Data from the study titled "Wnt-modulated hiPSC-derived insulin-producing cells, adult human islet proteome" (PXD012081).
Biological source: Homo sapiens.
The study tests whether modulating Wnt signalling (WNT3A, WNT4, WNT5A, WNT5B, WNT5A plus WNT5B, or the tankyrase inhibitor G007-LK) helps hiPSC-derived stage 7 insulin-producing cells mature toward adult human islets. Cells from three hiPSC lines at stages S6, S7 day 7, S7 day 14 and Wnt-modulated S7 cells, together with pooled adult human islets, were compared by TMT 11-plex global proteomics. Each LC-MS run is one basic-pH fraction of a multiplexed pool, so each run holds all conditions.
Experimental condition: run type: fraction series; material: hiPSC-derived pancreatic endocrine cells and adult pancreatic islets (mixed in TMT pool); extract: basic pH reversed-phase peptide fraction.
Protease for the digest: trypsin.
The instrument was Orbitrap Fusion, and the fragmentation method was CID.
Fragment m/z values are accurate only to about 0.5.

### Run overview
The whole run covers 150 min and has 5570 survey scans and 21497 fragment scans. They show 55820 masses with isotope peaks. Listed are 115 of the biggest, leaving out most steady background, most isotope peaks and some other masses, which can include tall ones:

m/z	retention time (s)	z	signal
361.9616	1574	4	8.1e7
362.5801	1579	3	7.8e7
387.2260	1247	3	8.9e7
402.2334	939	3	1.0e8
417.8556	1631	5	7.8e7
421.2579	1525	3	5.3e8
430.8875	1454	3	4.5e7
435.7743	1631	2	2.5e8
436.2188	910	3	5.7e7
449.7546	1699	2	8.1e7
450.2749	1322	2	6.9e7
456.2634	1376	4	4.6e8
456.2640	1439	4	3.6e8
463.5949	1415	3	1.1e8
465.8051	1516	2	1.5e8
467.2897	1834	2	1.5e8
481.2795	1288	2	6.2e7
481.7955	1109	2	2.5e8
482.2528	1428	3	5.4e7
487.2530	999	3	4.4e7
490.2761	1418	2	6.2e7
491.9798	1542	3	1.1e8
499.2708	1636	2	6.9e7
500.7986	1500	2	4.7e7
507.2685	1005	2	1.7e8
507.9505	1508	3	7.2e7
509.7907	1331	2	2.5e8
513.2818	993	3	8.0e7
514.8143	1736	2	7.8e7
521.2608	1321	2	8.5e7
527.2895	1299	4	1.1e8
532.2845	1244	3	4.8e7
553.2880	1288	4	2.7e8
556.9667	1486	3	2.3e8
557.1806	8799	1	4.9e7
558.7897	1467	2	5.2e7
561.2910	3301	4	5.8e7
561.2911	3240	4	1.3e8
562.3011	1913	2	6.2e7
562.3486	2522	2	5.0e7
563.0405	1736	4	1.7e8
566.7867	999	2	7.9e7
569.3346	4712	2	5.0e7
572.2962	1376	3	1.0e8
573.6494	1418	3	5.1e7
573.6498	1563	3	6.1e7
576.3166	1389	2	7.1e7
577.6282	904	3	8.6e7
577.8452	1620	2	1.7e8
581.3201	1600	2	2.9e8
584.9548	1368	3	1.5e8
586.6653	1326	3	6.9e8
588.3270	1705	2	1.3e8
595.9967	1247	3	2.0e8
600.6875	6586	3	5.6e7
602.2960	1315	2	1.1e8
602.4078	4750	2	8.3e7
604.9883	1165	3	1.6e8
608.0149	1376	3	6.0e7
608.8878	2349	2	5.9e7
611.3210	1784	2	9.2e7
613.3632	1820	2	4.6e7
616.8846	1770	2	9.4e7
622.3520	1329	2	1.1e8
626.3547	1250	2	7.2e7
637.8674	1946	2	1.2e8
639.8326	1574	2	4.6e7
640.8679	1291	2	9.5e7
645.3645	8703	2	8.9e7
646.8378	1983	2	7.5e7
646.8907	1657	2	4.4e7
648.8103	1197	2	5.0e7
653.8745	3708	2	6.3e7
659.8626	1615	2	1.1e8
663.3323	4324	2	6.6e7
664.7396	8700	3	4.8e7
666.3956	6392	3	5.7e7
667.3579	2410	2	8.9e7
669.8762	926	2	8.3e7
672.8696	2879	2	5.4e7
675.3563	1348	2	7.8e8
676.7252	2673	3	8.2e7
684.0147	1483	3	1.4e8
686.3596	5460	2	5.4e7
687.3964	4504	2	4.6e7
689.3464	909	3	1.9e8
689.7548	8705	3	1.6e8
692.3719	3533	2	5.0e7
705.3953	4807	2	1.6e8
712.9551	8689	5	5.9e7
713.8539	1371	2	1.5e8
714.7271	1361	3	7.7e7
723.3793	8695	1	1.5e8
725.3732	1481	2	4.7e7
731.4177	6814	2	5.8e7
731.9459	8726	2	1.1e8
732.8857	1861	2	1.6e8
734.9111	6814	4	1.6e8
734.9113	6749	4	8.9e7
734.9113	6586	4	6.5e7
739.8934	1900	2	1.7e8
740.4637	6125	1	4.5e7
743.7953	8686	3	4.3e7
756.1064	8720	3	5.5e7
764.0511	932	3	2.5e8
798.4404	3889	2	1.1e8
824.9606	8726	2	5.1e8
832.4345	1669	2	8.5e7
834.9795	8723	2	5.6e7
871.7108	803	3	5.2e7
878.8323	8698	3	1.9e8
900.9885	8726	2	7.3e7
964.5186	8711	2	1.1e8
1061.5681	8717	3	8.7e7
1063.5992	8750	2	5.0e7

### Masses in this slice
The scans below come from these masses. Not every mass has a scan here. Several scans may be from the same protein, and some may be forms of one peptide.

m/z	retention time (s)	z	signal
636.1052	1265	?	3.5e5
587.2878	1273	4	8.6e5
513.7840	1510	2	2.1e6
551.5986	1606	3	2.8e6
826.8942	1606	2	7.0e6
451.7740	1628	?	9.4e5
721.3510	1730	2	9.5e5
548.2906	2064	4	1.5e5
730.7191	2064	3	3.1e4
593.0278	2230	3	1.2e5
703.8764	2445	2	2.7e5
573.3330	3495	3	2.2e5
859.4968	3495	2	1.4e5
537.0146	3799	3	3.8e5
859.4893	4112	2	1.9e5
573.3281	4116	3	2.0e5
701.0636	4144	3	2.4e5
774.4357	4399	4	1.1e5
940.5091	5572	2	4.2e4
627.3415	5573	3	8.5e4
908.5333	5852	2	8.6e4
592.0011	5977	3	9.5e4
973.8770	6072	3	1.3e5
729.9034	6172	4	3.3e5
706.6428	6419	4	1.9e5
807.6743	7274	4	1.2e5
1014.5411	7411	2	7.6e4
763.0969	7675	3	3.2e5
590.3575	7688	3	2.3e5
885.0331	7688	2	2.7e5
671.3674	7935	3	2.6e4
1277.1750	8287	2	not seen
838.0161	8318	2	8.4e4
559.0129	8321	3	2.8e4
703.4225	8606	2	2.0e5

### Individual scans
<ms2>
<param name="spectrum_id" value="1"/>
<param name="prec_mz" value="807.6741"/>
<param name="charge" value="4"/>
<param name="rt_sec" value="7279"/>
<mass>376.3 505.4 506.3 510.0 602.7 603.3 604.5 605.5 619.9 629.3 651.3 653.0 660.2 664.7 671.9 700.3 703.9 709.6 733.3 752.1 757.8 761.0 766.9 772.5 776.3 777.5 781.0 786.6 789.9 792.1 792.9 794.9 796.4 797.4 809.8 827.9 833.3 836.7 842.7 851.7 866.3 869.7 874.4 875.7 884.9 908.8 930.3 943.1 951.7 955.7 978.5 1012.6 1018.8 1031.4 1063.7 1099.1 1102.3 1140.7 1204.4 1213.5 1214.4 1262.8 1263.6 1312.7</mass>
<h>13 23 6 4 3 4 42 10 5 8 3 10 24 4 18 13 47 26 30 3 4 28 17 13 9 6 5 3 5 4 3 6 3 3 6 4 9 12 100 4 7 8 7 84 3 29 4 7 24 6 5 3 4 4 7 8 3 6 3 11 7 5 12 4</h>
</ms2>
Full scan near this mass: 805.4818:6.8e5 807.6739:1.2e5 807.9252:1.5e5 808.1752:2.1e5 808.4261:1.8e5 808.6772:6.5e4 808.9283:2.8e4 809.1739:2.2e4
Matches:
- (+229.16)-MRGETTLWNPGC(+57.02)DHAGIATQVVVEK(+229.16) | 99%
Source protein: Valine--tRNA ligase (VARS1, P26640)
What each peak is: y1 = 376.3, y2 = 505.4, y3 = 604.5, y16^2 = 955.7, y17^2 = 1012.6, b7^2 = 510.0, b9^2 = 660.2, b13^2 = 874.4, b14^2 = 943.1, b14^3 = 629.3, b15^2 = 978.5, b15^3 = 653.0, b16^3 = 671.9, b17^2 = 1063.7, b17^3 = 709.6, b18^2 = 1099.1, b18^3 = 733.3, b19^3 = 766.9, b22^2 = 1312.7, b22^3 = 875.7, b23^3 = 908.8, b24^3 = 951.7, y21^3 or b21^3 = 842.7, y14-H2O^2 or b22-H2O^3 = 869.7, y2 M+1 = 506.3, y3 M+1 = 605.5

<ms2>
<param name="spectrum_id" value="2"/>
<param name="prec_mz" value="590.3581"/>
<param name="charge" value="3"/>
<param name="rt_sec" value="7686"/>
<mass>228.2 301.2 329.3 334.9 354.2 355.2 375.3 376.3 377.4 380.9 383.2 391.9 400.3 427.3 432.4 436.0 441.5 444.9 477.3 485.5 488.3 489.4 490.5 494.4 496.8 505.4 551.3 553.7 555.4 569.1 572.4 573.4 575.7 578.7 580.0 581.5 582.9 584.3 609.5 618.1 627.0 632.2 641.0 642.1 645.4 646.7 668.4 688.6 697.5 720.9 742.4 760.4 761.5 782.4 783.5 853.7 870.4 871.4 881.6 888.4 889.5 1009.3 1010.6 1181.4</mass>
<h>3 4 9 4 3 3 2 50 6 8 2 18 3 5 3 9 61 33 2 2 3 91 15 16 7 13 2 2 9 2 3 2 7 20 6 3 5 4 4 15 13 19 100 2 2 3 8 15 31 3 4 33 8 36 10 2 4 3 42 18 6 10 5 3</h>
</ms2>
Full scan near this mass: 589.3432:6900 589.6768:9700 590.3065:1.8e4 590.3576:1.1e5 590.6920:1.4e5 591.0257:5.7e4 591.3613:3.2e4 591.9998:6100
Matches:
- (+229.16)-VPELNVQN(+0.98)GVLK(+229.16) | 98%
Source protein: Splicing factor 3B subunit 1 (SF3B1, O75533)
What each peak is: y1 = 376.3, y2 = 489.4, y4 = 645.4, y5 = 760.4, y5^2 = 380.9, y6^2 = 444.9, y7^2 = 494.4, y11^2 = 720.9, b1 = 329.3, b3 = 555.4, b4 = 668.4, b5 = 782.4, b5^2 = 391.9, b6 = 881.6, b6^2 = 441.5, b7^2 = 505.4, b10^2 = 641.0, b11^2 = 697.5, b6-H2O^2 = 432.4, b10-H2O^2 = 632.2, b11-H2O^2 = 688.6, a1 = 301.2, y1 M+1 = 377.4, y2 M+1 = 490.5, y5 M+1 = 761.5, b5 M+1 = 783.5

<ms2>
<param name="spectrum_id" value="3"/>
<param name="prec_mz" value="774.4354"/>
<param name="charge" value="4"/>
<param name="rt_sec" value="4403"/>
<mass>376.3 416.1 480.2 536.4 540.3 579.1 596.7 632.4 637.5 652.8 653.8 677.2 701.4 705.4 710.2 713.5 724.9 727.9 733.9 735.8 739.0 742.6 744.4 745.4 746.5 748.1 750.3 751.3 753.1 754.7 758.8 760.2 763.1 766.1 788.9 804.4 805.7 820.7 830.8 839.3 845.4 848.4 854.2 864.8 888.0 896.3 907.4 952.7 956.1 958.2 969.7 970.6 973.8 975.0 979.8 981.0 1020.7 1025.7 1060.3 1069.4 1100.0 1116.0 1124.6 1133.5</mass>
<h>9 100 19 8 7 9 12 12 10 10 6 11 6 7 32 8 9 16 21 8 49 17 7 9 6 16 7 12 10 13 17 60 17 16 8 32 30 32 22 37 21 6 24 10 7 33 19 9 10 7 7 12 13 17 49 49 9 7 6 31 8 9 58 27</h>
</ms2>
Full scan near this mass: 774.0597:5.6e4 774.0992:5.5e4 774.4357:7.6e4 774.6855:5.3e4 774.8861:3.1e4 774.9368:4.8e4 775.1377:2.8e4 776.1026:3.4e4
Matches:
- (+229.16)-K(+229.16)QDQPTFDNSGNILSK(+229.16)EEK(+229.16) | 99%
Source protein: Nesprin-2 (SYNE2, Q8WXH0)
What each peak is: y1 = 376.3, y14^2 = 1020.7, y15^2 = 1069.4, y16^2 = 1133.5, b3^2 = 416.1, b6^2 = 579.1, b13^2 = 952.7, b18^3 = 907.4, b8^2 or y8^2 = 710.2, y11^2 or b11^2 = 839.3, b12^2 or y12^2 = 896.3

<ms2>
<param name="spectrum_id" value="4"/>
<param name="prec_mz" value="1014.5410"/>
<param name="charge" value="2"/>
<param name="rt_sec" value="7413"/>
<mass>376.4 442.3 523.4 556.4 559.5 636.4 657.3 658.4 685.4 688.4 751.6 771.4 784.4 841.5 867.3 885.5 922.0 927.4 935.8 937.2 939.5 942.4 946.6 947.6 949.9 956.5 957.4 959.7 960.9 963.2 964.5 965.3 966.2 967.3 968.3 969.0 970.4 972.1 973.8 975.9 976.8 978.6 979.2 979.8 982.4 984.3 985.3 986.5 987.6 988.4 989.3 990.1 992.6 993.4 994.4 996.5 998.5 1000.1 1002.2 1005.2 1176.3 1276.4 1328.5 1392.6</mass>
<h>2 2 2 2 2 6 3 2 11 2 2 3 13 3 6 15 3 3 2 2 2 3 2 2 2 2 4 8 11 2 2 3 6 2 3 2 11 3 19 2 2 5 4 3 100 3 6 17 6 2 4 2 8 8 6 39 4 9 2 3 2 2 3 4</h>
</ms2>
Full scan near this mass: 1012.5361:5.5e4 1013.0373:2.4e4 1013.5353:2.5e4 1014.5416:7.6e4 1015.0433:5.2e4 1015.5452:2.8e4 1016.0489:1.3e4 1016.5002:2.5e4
Matches:
- (+229.16)-SLEEM(+15.99)NINTDIFK(+229.16) | 90%
Source protein: Isoform 4 of Inhibitor of nuclear factor kappa-B kinase-interacting protein (IKBIP, Q70UQ0-4)
What each peak is: y2 = 523.4, y3 = 636.4, b4 = 688.4, b10 = 1392.6

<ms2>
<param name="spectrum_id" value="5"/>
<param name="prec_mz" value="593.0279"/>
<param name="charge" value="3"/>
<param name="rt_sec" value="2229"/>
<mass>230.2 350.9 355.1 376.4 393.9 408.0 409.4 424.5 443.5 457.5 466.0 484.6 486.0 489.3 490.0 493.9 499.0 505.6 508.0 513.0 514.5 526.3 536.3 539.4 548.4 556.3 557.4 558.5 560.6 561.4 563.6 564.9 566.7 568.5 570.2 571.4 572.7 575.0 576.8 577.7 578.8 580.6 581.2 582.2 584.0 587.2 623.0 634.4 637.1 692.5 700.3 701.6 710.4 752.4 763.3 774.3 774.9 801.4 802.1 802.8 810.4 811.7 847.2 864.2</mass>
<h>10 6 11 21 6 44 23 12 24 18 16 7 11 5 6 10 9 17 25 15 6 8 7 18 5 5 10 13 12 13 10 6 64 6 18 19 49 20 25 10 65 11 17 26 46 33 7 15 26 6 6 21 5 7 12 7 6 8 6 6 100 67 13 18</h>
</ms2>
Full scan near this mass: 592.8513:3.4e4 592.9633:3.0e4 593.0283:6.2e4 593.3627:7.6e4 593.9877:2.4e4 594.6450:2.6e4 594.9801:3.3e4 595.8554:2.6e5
Matches:
- (+229.16)-K(+229.16)LNVTEQ(+0.98)EK(+229.16) | 99%
Source protein: Alpha-enolase (ENO1, P06733)
What each peak is: y1 = 376.4, y3 = 634.4, y4 = 763.3, y5 = 864.2, y7^2 = 539.4, b2^2 = 350.9, b3^2 = 408.0, b4^2 = 457.5, b5^2 = 508.0, b6^2 = 572.7, b7^2 = 637.1, b8^2 = 701.6, b5-H2O^2 = 499.0, b6-H2O^2 = 563.6

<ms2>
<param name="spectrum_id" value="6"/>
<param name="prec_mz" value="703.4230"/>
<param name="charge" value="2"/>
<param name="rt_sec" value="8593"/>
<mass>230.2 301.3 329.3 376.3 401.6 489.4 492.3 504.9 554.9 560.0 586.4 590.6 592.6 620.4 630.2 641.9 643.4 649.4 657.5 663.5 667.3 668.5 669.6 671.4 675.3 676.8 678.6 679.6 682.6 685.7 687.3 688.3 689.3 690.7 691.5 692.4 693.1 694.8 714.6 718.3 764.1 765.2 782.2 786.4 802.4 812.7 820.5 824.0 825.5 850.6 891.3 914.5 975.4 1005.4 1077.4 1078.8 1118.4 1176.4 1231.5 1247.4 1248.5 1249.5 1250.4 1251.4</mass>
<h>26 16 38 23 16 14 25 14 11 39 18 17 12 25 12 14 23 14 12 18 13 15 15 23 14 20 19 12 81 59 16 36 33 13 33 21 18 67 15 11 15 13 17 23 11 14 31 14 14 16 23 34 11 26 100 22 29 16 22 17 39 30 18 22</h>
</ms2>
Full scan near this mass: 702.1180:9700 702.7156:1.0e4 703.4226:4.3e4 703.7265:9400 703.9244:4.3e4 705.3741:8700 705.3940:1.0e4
Matches:
- (+229.16)-VYQSLANLIR | 99%
Source protein: Rap guanine nucleotide exchange factor 1 (RAPGEF1, Q13905)
What each peak is: y5 = 586.4, y7 = 786.4, y8 = 914.5, y9 = 1077.4, b1 = 329.3, b2 = 492.3, b3 = 620.4, b5 = 820.5, b6 = 891.3, b7 = 1005.4, b5-H2O = 802.4, a1 = 301.3, prec-H2O^2 = 694.8

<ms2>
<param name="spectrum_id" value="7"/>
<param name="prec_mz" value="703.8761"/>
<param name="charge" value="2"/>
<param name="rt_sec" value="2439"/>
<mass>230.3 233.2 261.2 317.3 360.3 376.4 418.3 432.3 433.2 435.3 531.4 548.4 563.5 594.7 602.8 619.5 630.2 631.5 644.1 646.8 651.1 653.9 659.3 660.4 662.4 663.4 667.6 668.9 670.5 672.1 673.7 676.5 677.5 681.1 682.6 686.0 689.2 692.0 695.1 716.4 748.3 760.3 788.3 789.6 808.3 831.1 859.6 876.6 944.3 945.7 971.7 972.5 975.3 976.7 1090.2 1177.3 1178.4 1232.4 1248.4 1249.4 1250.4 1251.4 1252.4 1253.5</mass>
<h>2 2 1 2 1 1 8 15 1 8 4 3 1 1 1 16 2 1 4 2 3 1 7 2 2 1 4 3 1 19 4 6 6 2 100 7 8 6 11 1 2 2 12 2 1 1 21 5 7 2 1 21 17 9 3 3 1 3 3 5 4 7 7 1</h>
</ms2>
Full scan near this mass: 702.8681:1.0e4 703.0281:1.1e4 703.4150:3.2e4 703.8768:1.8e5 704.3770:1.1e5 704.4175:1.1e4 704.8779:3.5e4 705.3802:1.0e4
Matches:
- (+229.16)-SDVQEAIPYR | 99%
Source protein: NEDD4-binding protein 2 (N4BP2, Q86UW6)
What each peak is: y3 = 435.3, y4 = 548.4, y5 = 619.5, y7 = 876.6, y8 = 975.3, b2 = 432.3, b4 = 659.3, b5 = 788.3, b6 = 859.6, b7 = 972.5, y3-NH3 = 418.3, prec-H2O^2 = 695.1, b2 M+1 = 433.2, b4 M+1 = 660.4

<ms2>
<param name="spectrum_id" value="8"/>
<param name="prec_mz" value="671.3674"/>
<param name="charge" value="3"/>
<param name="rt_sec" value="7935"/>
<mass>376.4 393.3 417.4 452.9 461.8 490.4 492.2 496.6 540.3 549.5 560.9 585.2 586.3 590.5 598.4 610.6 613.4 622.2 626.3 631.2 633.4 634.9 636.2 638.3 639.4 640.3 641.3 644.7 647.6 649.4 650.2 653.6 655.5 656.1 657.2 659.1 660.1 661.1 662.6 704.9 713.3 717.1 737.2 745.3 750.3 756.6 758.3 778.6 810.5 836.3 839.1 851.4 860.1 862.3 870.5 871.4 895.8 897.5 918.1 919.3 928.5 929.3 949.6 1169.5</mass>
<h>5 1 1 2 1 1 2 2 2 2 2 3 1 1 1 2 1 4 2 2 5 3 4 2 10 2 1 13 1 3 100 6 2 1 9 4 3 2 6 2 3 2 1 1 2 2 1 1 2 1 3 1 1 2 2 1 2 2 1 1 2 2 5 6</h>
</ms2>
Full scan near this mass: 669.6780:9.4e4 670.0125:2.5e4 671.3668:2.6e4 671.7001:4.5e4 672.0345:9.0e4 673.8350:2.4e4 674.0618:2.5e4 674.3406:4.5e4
Matches:
- (+229.16)-YFPLTASEVLSM(+15.99)RPR | 90%
Source protein: Ankyrin repeat and SAM domain-containing protein 1A (ANKS1A, Q92625)
What each peak is: y14^2 = 810.5, b2 = 540.3

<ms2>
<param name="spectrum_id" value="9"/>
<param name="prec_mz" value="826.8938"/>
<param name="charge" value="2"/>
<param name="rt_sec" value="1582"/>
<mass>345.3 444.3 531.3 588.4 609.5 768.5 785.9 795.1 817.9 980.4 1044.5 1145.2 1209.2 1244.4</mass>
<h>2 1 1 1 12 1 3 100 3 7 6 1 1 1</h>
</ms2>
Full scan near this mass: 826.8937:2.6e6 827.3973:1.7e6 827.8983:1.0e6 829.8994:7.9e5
Matches:
- (+229.16)-DVSGPM(+15.99)PDSYSPR | 90%
Source protein: Valine--tRNA ligase (VARS1, P26640)
What each peak is: y5 = 609.5, b1 = 345.3, b2 = 444.3, b3 = 531.3, b4 = 588.4, b8 = 1044.5, prec-H2O^2 = 817.9

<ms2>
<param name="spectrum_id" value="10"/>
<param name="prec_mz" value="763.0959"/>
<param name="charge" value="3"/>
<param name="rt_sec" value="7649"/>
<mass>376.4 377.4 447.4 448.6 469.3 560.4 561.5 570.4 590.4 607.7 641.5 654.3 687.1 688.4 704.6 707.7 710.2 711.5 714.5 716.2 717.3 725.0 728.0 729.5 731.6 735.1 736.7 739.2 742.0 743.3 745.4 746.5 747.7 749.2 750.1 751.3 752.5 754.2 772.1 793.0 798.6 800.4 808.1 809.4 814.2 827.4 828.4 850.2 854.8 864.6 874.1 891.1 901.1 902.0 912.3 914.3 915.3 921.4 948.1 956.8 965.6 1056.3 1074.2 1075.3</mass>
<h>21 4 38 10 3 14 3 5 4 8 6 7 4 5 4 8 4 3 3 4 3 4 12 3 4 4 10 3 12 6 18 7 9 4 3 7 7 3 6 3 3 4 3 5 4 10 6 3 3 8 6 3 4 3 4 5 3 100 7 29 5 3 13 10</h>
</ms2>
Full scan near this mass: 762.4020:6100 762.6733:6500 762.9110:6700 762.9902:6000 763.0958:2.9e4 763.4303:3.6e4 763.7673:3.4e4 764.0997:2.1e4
Matches:
- (+229.16)-QLVASVSC(+57.02)PELEGQIAK(+229.16) | 99%
Source protein: Nesprin-2 (SYNE2, Q8WXH0)
What each peak is: y1 = 376.4, y2 = 447.4, y3 = 560.4, y4 = 688.4, y5 = 745.4, y9^2 = 607.7, y16^2 = 965.6, b3 = 570.4, b4 = 641.5, b6 = 827.4, b7 = 914.3, b8 = 1074.2, b11^2 = 707.7, b15^2 = 921.4, b6-H2O = 809.4, b16^2 or y16-H2O^2 = 956.8, y1 M+1 = 377.4, y2 M+1 = 448.6, y3 M+1 = 561.5, y5 M+1 = 746.5, b6 M+1 = 828.4, b7 M+1 = 915.3, b8 M+1 = 1075.3

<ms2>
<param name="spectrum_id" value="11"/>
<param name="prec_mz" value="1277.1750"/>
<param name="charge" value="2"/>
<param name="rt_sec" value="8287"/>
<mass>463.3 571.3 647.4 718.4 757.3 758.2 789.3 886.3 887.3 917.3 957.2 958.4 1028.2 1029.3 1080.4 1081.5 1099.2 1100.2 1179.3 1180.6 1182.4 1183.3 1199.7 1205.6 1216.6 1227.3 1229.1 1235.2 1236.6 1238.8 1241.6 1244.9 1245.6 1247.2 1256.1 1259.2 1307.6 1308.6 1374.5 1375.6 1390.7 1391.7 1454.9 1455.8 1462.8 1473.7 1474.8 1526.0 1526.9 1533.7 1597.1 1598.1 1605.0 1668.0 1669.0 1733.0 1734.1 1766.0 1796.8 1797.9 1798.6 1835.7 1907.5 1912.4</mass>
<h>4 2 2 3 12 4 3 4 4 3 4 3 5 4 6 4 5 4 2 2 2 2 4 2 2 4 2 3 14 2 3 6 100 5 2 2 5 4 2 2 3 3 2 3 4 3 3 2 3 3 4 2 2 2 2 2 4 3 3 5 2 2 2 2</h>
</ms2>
Matches:
- (+229.16)-NINADEAAAM(+15.99)GAVYQAAALSK(+229.16) | 99%
Source protein: Hypoxia up-regulated protein 1 (HYOU1, Q9Y4L1)
What each peak is: y2 = 463.3, y4 = 647.4, y5 = 718.4, y6 = 789.3, y7 = 917.3, y8 = 1080.4, y11 = 1307.6, y16 = 1796.8, b3 = 571.3, b5 = 757.3, b6 = 886.3, b7 = 957.2, b8 = 1028.2, b12 = 1374.5, b13 = 1473.7, b16 = 1835.7, b5 M+1 = 758.2, b8 M+1 = 1029.3, y11 M+1 = 1308.6, b13 M+1 = 1474.8, y16 M+1 = 1797.9

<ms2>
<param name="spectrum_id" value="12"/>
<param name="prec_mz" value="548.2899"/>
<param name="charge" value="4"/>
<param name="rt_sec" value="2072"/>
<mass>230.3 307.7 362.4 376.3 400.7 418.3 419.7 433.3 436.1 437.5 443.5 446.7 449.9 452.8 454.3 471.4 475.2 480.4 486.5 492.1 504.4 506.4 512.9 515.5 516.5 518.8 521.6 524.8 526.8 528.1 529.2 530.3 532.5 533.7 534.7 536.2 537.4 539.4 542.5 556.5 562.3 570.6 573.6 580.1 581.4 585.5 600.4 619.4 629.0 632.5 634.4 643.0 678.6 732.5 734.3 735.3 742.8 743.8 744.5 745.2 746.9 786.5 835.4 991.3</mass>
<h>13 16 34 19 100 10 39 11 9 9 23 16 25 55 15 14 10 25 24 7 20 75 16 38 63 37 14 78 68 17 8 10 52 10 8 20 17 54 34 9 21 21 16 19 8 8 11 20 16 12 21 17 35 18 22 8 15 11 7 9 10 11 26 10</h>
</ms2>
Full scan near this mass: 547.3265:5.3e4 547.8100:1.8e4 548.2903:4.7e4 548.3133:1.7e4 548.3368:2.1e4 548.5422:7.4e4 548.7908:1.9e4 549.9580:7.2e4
Matches:
- (+229.16)-SHC(+57.02)LK(+229.16)N(+0.98)GVTDLSM(+15.99)PR | 85%
- (+229.16)-SHC(+57.02)LK(+229.16)N(+0.98)GVTDLSMP(+15.99)R | 15%
Source protein: ADP-ribose glycohydrolase OARD1 (OARD1, Q9Y530)
What each peak is (top candidate): y4 = 506.4, y5 = 619.4, y6 = 734.3, y7 = 835.4, y7^2 = 418.3, y11^2 = 732.5, b2 = 454.3, b3^2 = 307.7, b6^2 = 600.4, b7^2 = 629.0, b8^2 = 678.6, b8^3 = 452.8, b10^2 = 786.5, b10^3 = 524.8, b12-H2O^3 = 585.5, b7^3 or y3 = 419.7, y6 M+1 = 735.3

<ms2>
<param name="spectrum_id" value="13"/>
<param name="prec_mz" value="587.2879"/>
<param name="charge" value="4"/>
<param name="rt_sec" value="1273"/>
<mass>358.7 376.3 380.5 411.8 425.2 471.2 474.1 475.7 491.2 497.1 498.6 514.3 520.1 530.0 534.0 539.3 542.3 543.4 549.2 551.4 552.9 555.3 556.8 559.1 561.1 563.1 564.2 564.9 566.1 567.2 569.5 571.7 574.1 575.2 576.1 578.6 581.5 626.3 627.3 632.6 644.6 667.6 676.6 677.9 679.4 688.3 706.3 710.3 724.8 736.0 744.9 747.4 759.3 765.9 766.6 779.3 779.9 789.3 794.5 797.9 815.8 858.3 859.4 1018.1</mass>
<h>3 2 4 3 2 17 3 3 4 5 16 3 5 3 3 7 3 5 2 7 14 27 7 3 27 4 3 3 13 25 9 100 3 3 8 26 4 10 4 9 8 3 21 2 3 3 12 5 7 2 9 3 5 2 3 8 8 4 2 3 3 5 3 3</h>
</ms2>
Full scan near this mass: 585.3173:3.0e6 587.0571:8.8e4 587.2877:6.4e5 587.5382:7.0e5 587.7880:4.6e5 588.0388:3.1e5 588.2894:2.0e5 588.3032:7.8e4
Matches:
- (+229.16)-GVTSNAVHPGNM(+15.99)M(+15.99)YSNIHR | 99%
Source protein: WW domain-containing oxidoreductase (WWOX, Q9NZC7)
What each peak is: y3 = 425.2, y4 = 539.3, y5 = 626.3, y6 = 789.3, y11^2 = 676.6, y12^2 = 744.9, b5 = 688.3, b6 = 759.3, b7 = 858.3, b8^2 = 498.6, b11^2 = 632.6, b12^2 = 706.3, y5 M+1 = 627.3, b7 M+1 = 859.4

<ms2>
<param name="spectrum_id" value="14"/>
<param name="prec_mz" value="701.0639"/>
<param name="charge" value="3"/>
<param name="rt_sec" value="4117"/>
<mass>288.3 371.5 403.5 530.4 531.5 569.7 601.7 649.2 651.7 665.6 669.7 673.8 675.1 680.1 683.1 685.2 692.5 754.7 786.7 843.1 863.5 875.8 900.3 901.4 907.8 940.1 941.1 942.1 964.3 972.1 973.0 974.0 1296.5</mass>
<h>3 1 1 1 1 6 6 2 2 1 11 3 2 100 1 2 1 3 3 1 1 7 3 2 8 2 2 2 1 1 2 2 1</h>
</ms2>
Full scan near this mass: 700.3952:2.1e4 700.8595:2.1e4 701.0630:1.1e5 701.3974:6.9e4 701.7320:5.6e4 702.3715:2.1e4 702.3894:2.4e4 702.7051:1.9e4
Matches:
- (+229.16)-M(+15.99)AK(+229.16)PPSDIQEIELR | 90%
Source protein: Nesprin-2 (SYNE2, Q8WXH0)
What each peak is: y2 = 288.3, y7 = 900.3, b7^2 = 601.7, b10^2 = 786.7, b12^2 = 907.8, y7 M+1 = 901.4

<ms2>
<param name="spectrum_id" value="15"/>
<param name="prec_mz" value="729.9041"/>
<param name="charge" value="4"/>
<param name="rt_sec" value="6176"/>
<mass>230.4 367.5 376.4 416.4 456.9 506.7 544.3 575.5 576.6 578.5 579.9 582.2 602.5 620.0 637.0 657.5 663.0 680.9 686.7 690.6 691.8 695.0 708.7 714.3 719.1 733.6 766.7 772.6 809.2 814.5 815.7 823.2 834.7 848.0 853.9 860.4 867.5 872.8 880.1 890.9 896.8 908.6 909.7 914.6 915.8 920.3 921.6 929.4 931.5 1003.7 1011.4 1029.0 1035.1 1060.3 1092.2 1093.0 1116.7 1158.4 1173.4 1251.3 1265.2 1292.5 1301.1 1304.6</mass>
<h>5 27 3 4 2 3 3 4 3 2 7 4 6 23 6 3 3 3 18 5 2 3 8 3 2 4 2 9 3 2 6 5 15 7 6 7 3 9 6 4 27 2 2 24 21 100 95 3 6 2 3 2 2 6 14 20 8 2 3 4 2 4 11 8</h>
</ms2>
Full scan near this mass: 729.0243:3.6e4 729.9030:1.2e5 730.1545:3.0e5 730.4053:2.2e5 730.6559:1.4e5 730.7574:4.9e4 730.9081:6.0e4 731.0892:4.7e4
Matches:
- (+229.16)-WGEEEAELNK(+229.16)NFYDK(+229.16)K(+229.16) | 99%
Source protein: Cysteine--tRNA ligase, cytoplasmic (CARS1, P49589)
What each peak is: y1 = 376.4, y2 = 733.6, y2^2 = 367.5, y8^2 = 872.8, y9^3 = 620.0, y11^3 = 686.7, y13^2 = 1158.4, y13^3 = 772.6, y15^2 = 1251.3, y15^3 = 834.7, b1 = 416.4, b3 = 602.5, b5 = 860.4, b6 = 931.5, b11^2 = 880.1, b13^2 = 1035.1, b14^2 = 1093.0, y9-H2O^2 = 920.3

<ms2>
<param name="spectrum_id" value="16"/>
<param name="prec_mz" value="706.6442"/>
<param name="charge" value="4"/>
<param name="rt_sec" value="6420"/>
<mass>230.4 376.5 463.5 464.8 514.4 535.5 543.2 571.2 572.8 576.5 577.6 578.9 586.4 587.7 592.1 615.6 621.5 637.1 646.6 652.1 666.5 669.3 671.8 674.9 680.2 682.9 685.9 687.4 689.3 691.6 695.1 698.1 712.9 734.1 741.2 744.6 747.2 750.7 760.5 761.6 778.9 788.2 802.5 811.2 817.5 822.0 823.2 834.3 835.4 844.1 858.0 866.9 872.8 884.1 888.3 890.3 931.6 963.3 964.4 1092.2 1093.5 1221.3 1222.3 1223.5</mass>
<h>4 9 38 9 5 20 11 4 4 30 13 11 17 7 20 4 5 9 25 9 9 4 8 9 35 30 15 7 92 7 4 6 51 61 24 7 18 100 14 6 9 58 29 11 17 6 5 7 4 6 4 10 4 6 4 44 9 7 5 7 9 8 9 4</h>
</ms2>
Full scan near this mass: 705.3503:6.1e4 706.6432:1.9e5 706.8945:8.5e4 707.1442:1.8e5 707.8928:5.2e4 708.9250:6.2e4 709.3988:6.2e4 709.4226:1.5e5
Matches:
- (+229.16)-QLDTFEEEHGK(+229.16)YQALLSK(+229.16) | 99%
Source protein: Nesprin-2 (SYNE2, Q8WXH0)
What each peak is: y1 = 376.5, y2 = 463.5, y3 = 576.5, y4 = 689.3, y5 = 760.5, y11^2 = 866.9, b3 = 586.4, b4 = 687.4, b9^2 = 680.2, b16^3 = 788.2, b4-H2O = 669.3, y3 M+1 = 577.6, y5 M+1 = 761.6

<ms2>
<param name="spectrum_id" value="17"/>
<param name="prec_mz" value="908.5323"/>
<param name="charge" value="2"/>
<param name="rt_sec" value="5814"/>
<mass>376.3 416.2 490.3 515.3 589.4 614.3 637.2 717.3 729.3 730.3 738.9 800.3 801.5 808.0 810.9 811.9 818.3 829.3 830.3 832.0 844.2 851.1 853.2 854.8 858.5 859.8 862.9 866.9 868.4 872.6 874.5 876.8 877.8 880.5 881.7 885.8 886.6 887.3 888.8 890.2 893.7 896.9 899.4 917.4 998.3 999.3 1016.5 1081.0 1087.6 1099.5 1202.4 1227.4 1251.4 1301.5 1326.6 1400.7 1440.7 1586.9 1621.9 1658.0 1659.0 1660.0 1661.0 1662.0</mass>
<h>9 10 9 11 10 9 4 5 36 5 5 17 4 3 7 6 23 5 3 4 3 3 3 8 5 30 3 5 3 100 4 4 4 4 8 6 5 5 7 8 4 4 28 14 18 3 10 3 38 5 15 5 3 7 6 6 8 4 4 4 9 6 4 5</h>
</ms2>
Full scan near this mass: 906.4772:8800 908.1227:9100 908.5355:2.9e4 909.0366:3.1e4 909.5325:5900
Matches:
- (+229.16)-GEVVDAVVTQVNK(+229.16) | 99%
Source protein: DNA-directed RNA polymerase II subunit RPB7 (POLR2G, P62487)
What each peak is: y1 = 376.3, y2 = 490.3, y3 = 589.4, y4 = 717.3, y5 = 818.3, y6 = 917.4, y7 = 1016.5, y8 = 1087.6, y9 = 1202.4, y11 = 1400.7, b2 = 416.2, b3 = 515.3, b4 = 614.3, b5 = 729.3, b6 = 800.3, b8 = 998.3, b9 = 1099.5, b10 = 1227.4, b11 = 1326.6, b12 = 1440.7, b5 M+1 = 730.3, b8 M+1 = 999.3

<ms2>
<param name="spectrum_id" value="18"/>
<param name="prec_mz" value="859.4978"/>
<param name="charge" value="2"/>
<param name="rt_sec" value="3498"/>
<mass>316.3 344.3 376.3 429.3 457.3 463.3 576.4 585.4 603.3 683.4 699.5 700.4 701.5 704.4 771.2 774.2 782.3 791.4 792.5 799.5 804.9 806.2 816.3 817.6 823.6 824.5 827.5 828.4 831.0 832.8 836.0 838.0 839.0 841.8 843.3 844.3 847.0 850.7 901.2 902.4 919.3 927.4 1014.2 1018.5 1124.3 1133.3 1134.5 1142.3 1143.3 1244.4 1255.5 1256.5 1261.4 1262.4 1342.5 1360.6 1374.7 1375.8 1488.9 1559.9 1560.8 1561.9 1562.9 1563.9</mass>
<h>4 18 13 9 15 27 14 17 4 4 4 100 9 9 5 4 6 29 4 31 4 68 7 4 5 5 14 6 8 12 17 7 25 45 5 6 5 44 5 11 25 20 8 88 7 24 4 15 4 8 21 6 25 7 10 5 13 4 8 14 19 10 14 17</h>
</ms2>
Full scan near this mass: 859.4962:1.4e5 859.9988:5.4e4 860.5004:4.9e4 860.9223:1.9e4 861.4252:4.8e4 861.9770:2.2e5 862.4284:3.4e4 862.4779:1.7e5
Matches:
- (+229.16)-NIQDVQSQISK(+229.16) | 99%
Source protein: Nesprin-2 (SYNE2, Q8WXH0)
What each peak is: y1 = 376.3, y2 = 463.3, y3 = 576.4, y4 = 704.4, y5 = 791.4, y6 = 919.3, y7 = 1018.5, y8 = 1133.3, y9 = 1261.4, y10 = 1374.7, b1 = 344.3, b2 = 457.3, b3 = 585.4, b4 = 700.4, b5 = 799.5, b6 = 927.4, b7 = 1014.2, b9 = 1255.5, b10 = 1342.5, y6-NH3 = 902.4, b4-NH3 = 683.4, b5-NH3 = 782.3, b8-H2O = 1124.3, a1 = 316.3, a2 = 429.3, prec-H2O^2 = 850.7, b4 M+1 = 701.5, y5 M+1 = 792.5, y8 M+1 = 1134.5, b9 M+1 = 1256.5, y9 M+1 = 1262.4, y10 M+1 = 1375.8

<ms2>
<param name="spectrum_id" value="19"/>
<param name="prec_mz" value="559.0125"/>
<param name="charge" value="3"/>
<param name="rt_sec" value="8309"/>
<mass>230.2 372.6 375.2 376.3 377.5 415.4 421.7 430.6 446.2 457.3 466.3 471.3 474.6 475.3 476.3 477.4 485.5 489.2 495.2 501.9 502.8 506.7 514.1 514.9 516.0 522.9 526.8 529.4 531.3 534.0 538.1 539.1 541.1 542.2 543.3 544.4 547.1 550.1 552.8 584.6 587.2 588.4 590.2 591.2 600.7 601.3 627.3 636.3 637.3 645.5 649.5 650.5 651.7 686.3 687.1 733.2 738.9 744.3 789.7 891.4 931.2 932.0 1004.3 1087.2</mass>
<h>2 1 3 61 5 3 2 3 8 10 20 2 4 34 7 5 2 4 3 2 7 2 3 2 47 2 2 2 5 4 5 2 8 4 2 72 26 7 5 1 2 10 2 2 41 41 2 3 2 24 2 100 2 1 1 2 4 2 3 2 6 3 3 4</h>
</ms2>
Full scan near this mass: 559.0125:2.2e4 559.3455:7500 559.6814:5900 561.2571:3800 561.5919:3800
Matches:
- (+229.16)-M(+15.99)LLGAEAVGLVK(+229.16) | 99%
Source protein: Anoctamin-10 (ANO10, Q9NW15)
What each peak is: y1 = 376.3, y2 = 475.3, y3 = 588.4, y4 = 645.5, b7^2 = 466.3, b8^2 = 516.0, b9^2 = 544.4, b10^2 = 600.7, y2-H2O or b7-H2O^2 = 457.3, y2 M+1 = 476.3

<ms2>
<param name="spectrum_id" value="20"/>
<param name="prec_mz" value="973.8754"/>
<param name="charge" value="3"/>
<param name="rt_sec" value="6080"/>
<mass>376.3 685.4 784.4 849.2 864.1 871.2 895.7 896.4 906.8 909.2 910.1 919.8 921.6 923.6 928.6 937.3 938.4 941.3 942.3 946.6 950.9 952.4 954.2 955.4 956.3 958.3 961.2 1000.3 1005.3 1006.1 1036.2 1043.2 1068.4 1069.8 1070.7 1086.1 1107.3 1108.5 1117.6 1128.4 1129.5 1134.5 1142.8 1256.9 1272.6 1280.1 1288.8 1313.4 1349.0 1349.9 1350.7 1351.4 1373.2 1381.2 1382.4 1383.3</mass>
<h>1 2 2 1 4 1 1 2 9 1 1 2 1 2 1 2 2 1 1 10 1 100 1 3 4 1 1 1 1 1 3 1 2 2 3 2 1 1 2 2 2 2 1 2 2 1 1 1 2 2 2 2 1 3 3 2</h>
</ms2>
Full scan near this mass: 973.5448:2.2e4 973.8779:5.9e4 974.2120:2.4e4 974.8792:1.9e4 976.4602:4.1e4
Matches:
- (+229.16)-LQTLVSEQPNK(+229.16)DVVEQM(+15.99)EK(+229.16) as its M+1 isotope | 90%
- (+229.16)-LQTLVSEQPN(+0.98)K(+229.16)DVVEQM(+15.99)EK(+229.16) | 5%
Source protein: Kinectin (KTN1, Q86UP2)
What each peak is (top candidate): y11^2 = 896.4, b5 = 784.4, b8 = 1128.4, b12^2 = 906.8, b13^2 = 956.3, b18^2 = 1272.6, b13-H2O^2 = 946.6, b8 M+1 = 1129.5

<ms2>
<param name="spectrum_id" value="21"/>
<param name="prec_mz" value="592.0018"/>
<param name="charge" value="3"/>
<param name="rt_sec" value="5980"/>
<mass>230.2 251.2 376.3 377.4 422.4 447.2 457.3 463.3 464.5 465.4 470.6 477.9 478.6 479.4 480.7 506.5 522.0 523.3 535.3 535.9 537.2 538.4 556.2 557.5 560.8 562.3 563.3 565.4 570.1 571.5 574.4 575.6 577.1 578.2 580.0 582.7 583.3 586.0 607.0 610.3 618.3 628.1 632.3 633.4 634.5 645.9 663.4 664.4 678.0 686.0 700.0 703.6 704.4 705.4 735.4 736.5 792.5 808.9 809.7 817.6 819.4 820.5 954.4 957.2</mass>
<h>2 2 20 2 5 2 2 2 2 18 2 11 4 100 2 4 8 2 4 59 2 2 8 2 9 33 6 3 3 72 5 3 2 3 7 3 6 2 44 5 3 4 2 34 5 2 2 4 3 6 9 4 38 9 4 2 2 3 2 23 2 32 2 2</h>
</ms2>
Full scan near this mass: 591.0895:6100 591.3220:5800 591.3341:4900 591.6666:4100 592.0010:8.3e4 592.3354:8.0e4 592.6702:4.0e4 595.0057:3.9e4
Matches:
- (+229.16)-GC(+57.02)YPLHLAAWK(+229.16) | 99%
Source protein: Ankyrin repeat and SAM domain-containing protein 1A (ANKS1A, Q92625)
What each peak is: y1 = 376.3, y2 = 562.3, y3 = 633.4, y4 = 704.4, y5 = 817.6, y6^2 = 477.9, y9^2 = 664.4, b3 = 610.3, b5 = 820.5, b6^2 = 479.4, b7^2 = 535.9, b8^2 = 571.5, b9^2 = 607.0, b10^2 = 700.0, y1 M+1 = 377.4, y2 M+1 = 563.3, y3 M+1 = 634.5, y4 M+1 = 705.4

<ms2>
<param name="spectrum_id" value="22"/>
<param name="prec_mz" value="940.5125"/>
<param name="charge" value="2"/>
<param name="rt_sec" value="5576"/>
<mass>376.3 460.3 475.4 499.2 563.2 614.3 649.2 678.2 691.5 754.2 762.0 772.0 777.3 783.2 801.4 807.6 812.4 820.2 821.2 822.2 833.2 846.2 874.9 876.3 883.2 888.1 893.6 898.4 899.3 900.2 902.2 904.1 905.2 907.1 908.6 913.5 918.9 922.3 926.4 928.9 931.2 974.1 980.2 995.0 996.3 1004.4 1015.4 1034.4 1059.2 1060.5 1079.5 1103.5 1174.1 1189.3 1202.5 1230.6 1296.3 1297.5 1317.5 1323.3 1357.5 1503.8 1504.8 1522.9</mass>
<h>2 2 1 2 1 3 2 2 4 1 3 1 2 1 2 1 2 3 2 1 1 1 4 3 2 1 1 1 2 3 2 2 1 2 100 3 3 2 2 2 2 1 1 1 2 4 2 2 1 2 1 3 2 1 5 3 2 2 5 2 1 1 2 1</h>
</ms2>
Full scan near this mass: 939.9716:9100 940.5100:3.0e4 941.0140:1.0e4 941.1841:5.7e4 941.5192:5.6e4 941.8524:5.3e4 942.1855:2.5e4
Matches:
- (+229.16)-M(+15.99)ADDVVAIESEVK(+229.16) | 90%
Source protein: Nesprin-2 (SYNE2, Q8WXH0)
What each peak is: y1 = 376.3, y4 = 691.5, y5 = 820.2, y7 = 1004.4, y8 = 1103.5, y9 = 1202.5, y10 = 1317.5, b5 = 777.3, b6 = 876.3, b8 = 1060.5

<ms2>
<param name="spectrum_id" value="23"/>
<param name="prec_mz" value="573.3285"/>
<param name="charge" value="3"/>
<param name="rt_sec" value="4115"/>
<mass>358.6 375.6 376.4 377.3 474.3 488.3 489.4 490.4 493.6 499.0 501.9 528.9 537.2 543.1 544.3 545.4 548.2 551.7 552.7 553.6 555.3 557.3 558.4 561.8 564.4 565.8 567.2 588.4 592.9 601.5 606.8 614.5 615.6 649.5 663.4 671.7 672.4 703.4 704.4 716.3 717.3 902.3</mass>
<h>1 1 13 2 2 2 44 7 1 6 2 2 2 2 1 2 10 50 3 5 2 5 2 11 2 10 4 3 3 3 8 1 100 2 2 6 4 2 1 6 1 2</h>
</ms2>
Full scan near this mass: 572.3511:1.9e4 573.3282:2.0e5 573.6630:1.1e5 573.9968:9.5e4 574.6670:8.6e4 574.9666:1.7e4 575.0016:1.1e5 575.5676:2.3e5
Matches:
- (+229.16)-NC(+57.02)LVGENNVLK(+229.16) | 99%
Source protein: Tyrosine-protein kinase Fer (FER, P16591)
What each peak is: y1 = 376.4, y2 = 489.4, y3 = 588.4, y8^2 = 551.7, b4 = 716.3, b8^2 = 565.8, b9^2 = 615.6, b10^2 = 671.7, y1 M+1 = 377.3, y2 M+1 = 490.4, b4 M+1 = 717.3

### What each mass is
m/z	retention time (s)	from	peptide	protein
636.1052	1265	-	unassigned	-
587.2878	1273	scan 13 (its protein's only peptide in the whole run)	(+229.16)-GVTSNAVHPGNM(+15.99)M(+15.99)YSNIHR	WWOX (rests on one peptide)
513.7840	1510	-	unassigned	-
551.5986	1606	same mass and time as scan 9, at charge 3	(+229.16)-DVSGPM(+15.99)PDSYSPR	VARS1
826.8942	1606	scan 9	(+229.16)-DVSGPM(+15.99)PDSYSPR	VARS1
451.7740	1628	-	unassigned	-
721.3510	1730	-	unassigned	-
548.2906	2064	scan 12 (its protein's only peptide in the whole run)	(+229.16)-SHC(+57.02)LK(+229.16)N(+0.98)GVTDLSM(+15.99)PR (site uncertain)	OARD1 (rests on one peptide)
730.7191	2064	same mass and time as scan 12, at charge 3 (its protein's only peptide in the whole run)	(+229.16)-SHC(+57.02)LK(+229.16)N(+0.98)GVTDLSM(+15.99)PR (site uncertain)	OARD1 (rests on one peptide)
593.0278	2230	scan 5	(+229.16)-K(+229.16)LNVTEQ(+0.98)EK(+229.16)	ENO1
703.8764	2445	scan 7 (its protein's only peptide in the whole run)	(+229.16)-SDVQEAIPYR	N4BP2 (rests on one peptide)
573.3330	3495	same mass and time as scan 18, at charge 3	(+229.16)-NIQDVQSQISK(+229.16)	SYNE2
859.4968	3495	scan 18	(+229.16)-NIQDVQSQISK(+229.16)	SYNE2
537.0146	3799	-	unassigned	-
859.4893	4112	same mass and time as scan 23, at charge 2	(+229.16)-NC(+57.02)LVGENNVLK(+229.16)	FER
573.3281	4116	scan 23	(+229.16)-NC(+57.02)LVGENNVLK(+229.16)	FER
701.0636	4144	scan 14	(+229.16)-M(+15.99)AK(+229.16)PPSDIQEIELR	SYNE2
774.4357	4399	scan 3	(+229.16)-K(+229.16)QDQPTFDNSGNILSK(+229.16)EEK(+229.16)	SYNE2
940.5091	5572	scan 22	(+229.16)-M(+15.99)ADDVVAIESEVK(+229.16)	SYNE2
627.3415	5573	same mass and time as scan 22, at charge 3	(+229.16)-M(+15.99)ADDVVAIESEVK(+229.16)	SYNE2
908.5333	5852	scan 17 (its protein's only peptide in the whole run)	(+229.16)-GEVVDAVVTQVNK(+229.16)	POLR2G (rests on one peptide)
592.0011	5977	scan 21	(+229.16)-GC(+57.02)YPLHLAAWK(+229.16)	ANKS1A
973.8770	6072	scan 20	(+229.16)-LQTLVSEQPNK(+229.16)DVVEQM(+15.99)EK(+229.16) as its M+1 isotope	KTN1
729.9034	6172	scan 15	(+229.16)-WGEEEAELNK(+229.16)NFYDK(+229.16)K(+229.16)	CARS1
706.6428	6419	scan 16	(+229.16)-QLDTFEEEHGK(+229.16)YQALLSK(+229.16)	SYNE2
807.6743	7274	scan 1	(+229.16)-MRGETTLWNPGC(+57.02)DHAGIATQVVVEK(+229.16)	VARS1
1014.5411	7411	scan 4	(+229.16)-SLEEM(+15.99)NINTDIFK(+229.16)	IKBIP
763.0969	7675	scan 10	(+229.16)-QLVASVSC(+57.02)PELEGQIAK(+229.16)	SYNE2
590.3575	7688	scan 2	(+229.16)-VPELNVQN(+0.98)GVLK(+229.16)	SF3B1
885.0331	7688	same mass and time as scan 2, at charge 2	(+229.16)-VPELNVQN(+0.98)GVLK(+229.16)	SF3B1
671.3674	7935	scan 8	(+229.16)-YFPLTASEVLSM(+15.99)RPR	ANKS1A
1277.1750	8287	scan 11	(+229.16)-NINADEAAAM(+15.99)GAVYQAAALSK(+229.16)	HYOU1
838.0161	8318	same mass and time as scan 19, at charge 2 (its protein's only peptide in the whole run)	(+229.16)-M(+15.99)LLGAEAVGLVK(+229.16)	ANO10 (rests on one peptide)
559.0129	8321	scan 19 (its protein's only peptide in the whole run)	(+229.16)-M(+15.99)LLGAEAVGLVK(+229.16)	ANO10 (rests on one peptide)
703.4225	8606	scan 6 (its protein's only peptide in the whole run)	(+229.16)-VYQSLANLIR	RAPGEF1 (rests on one peptide)

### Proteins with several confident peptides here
- Scans 1 and 9: 2 peptides of Valine--tRNA ligase (VARS1, P26640). These scans cover residues 291-303 and 370-394 of its 1264 residues.
- Scans 3, 10, 14, 16, 18 and 22: 6 peptides of Nesprin-2 (SYNE2, Q8WXH0). These scans cover residues 677-695, 1442-1452, 3037-3054, 3888-3900, 4904-4920 and 6579-6592 of its 6885 residues.
- Scans 8 and 21: 2 peptides of Ankyrin repeat and SAM domain-containing protein 1A (ANKS1A, Q92625). These scans cover residues 113-123 and 427-441 of its 1134 residues.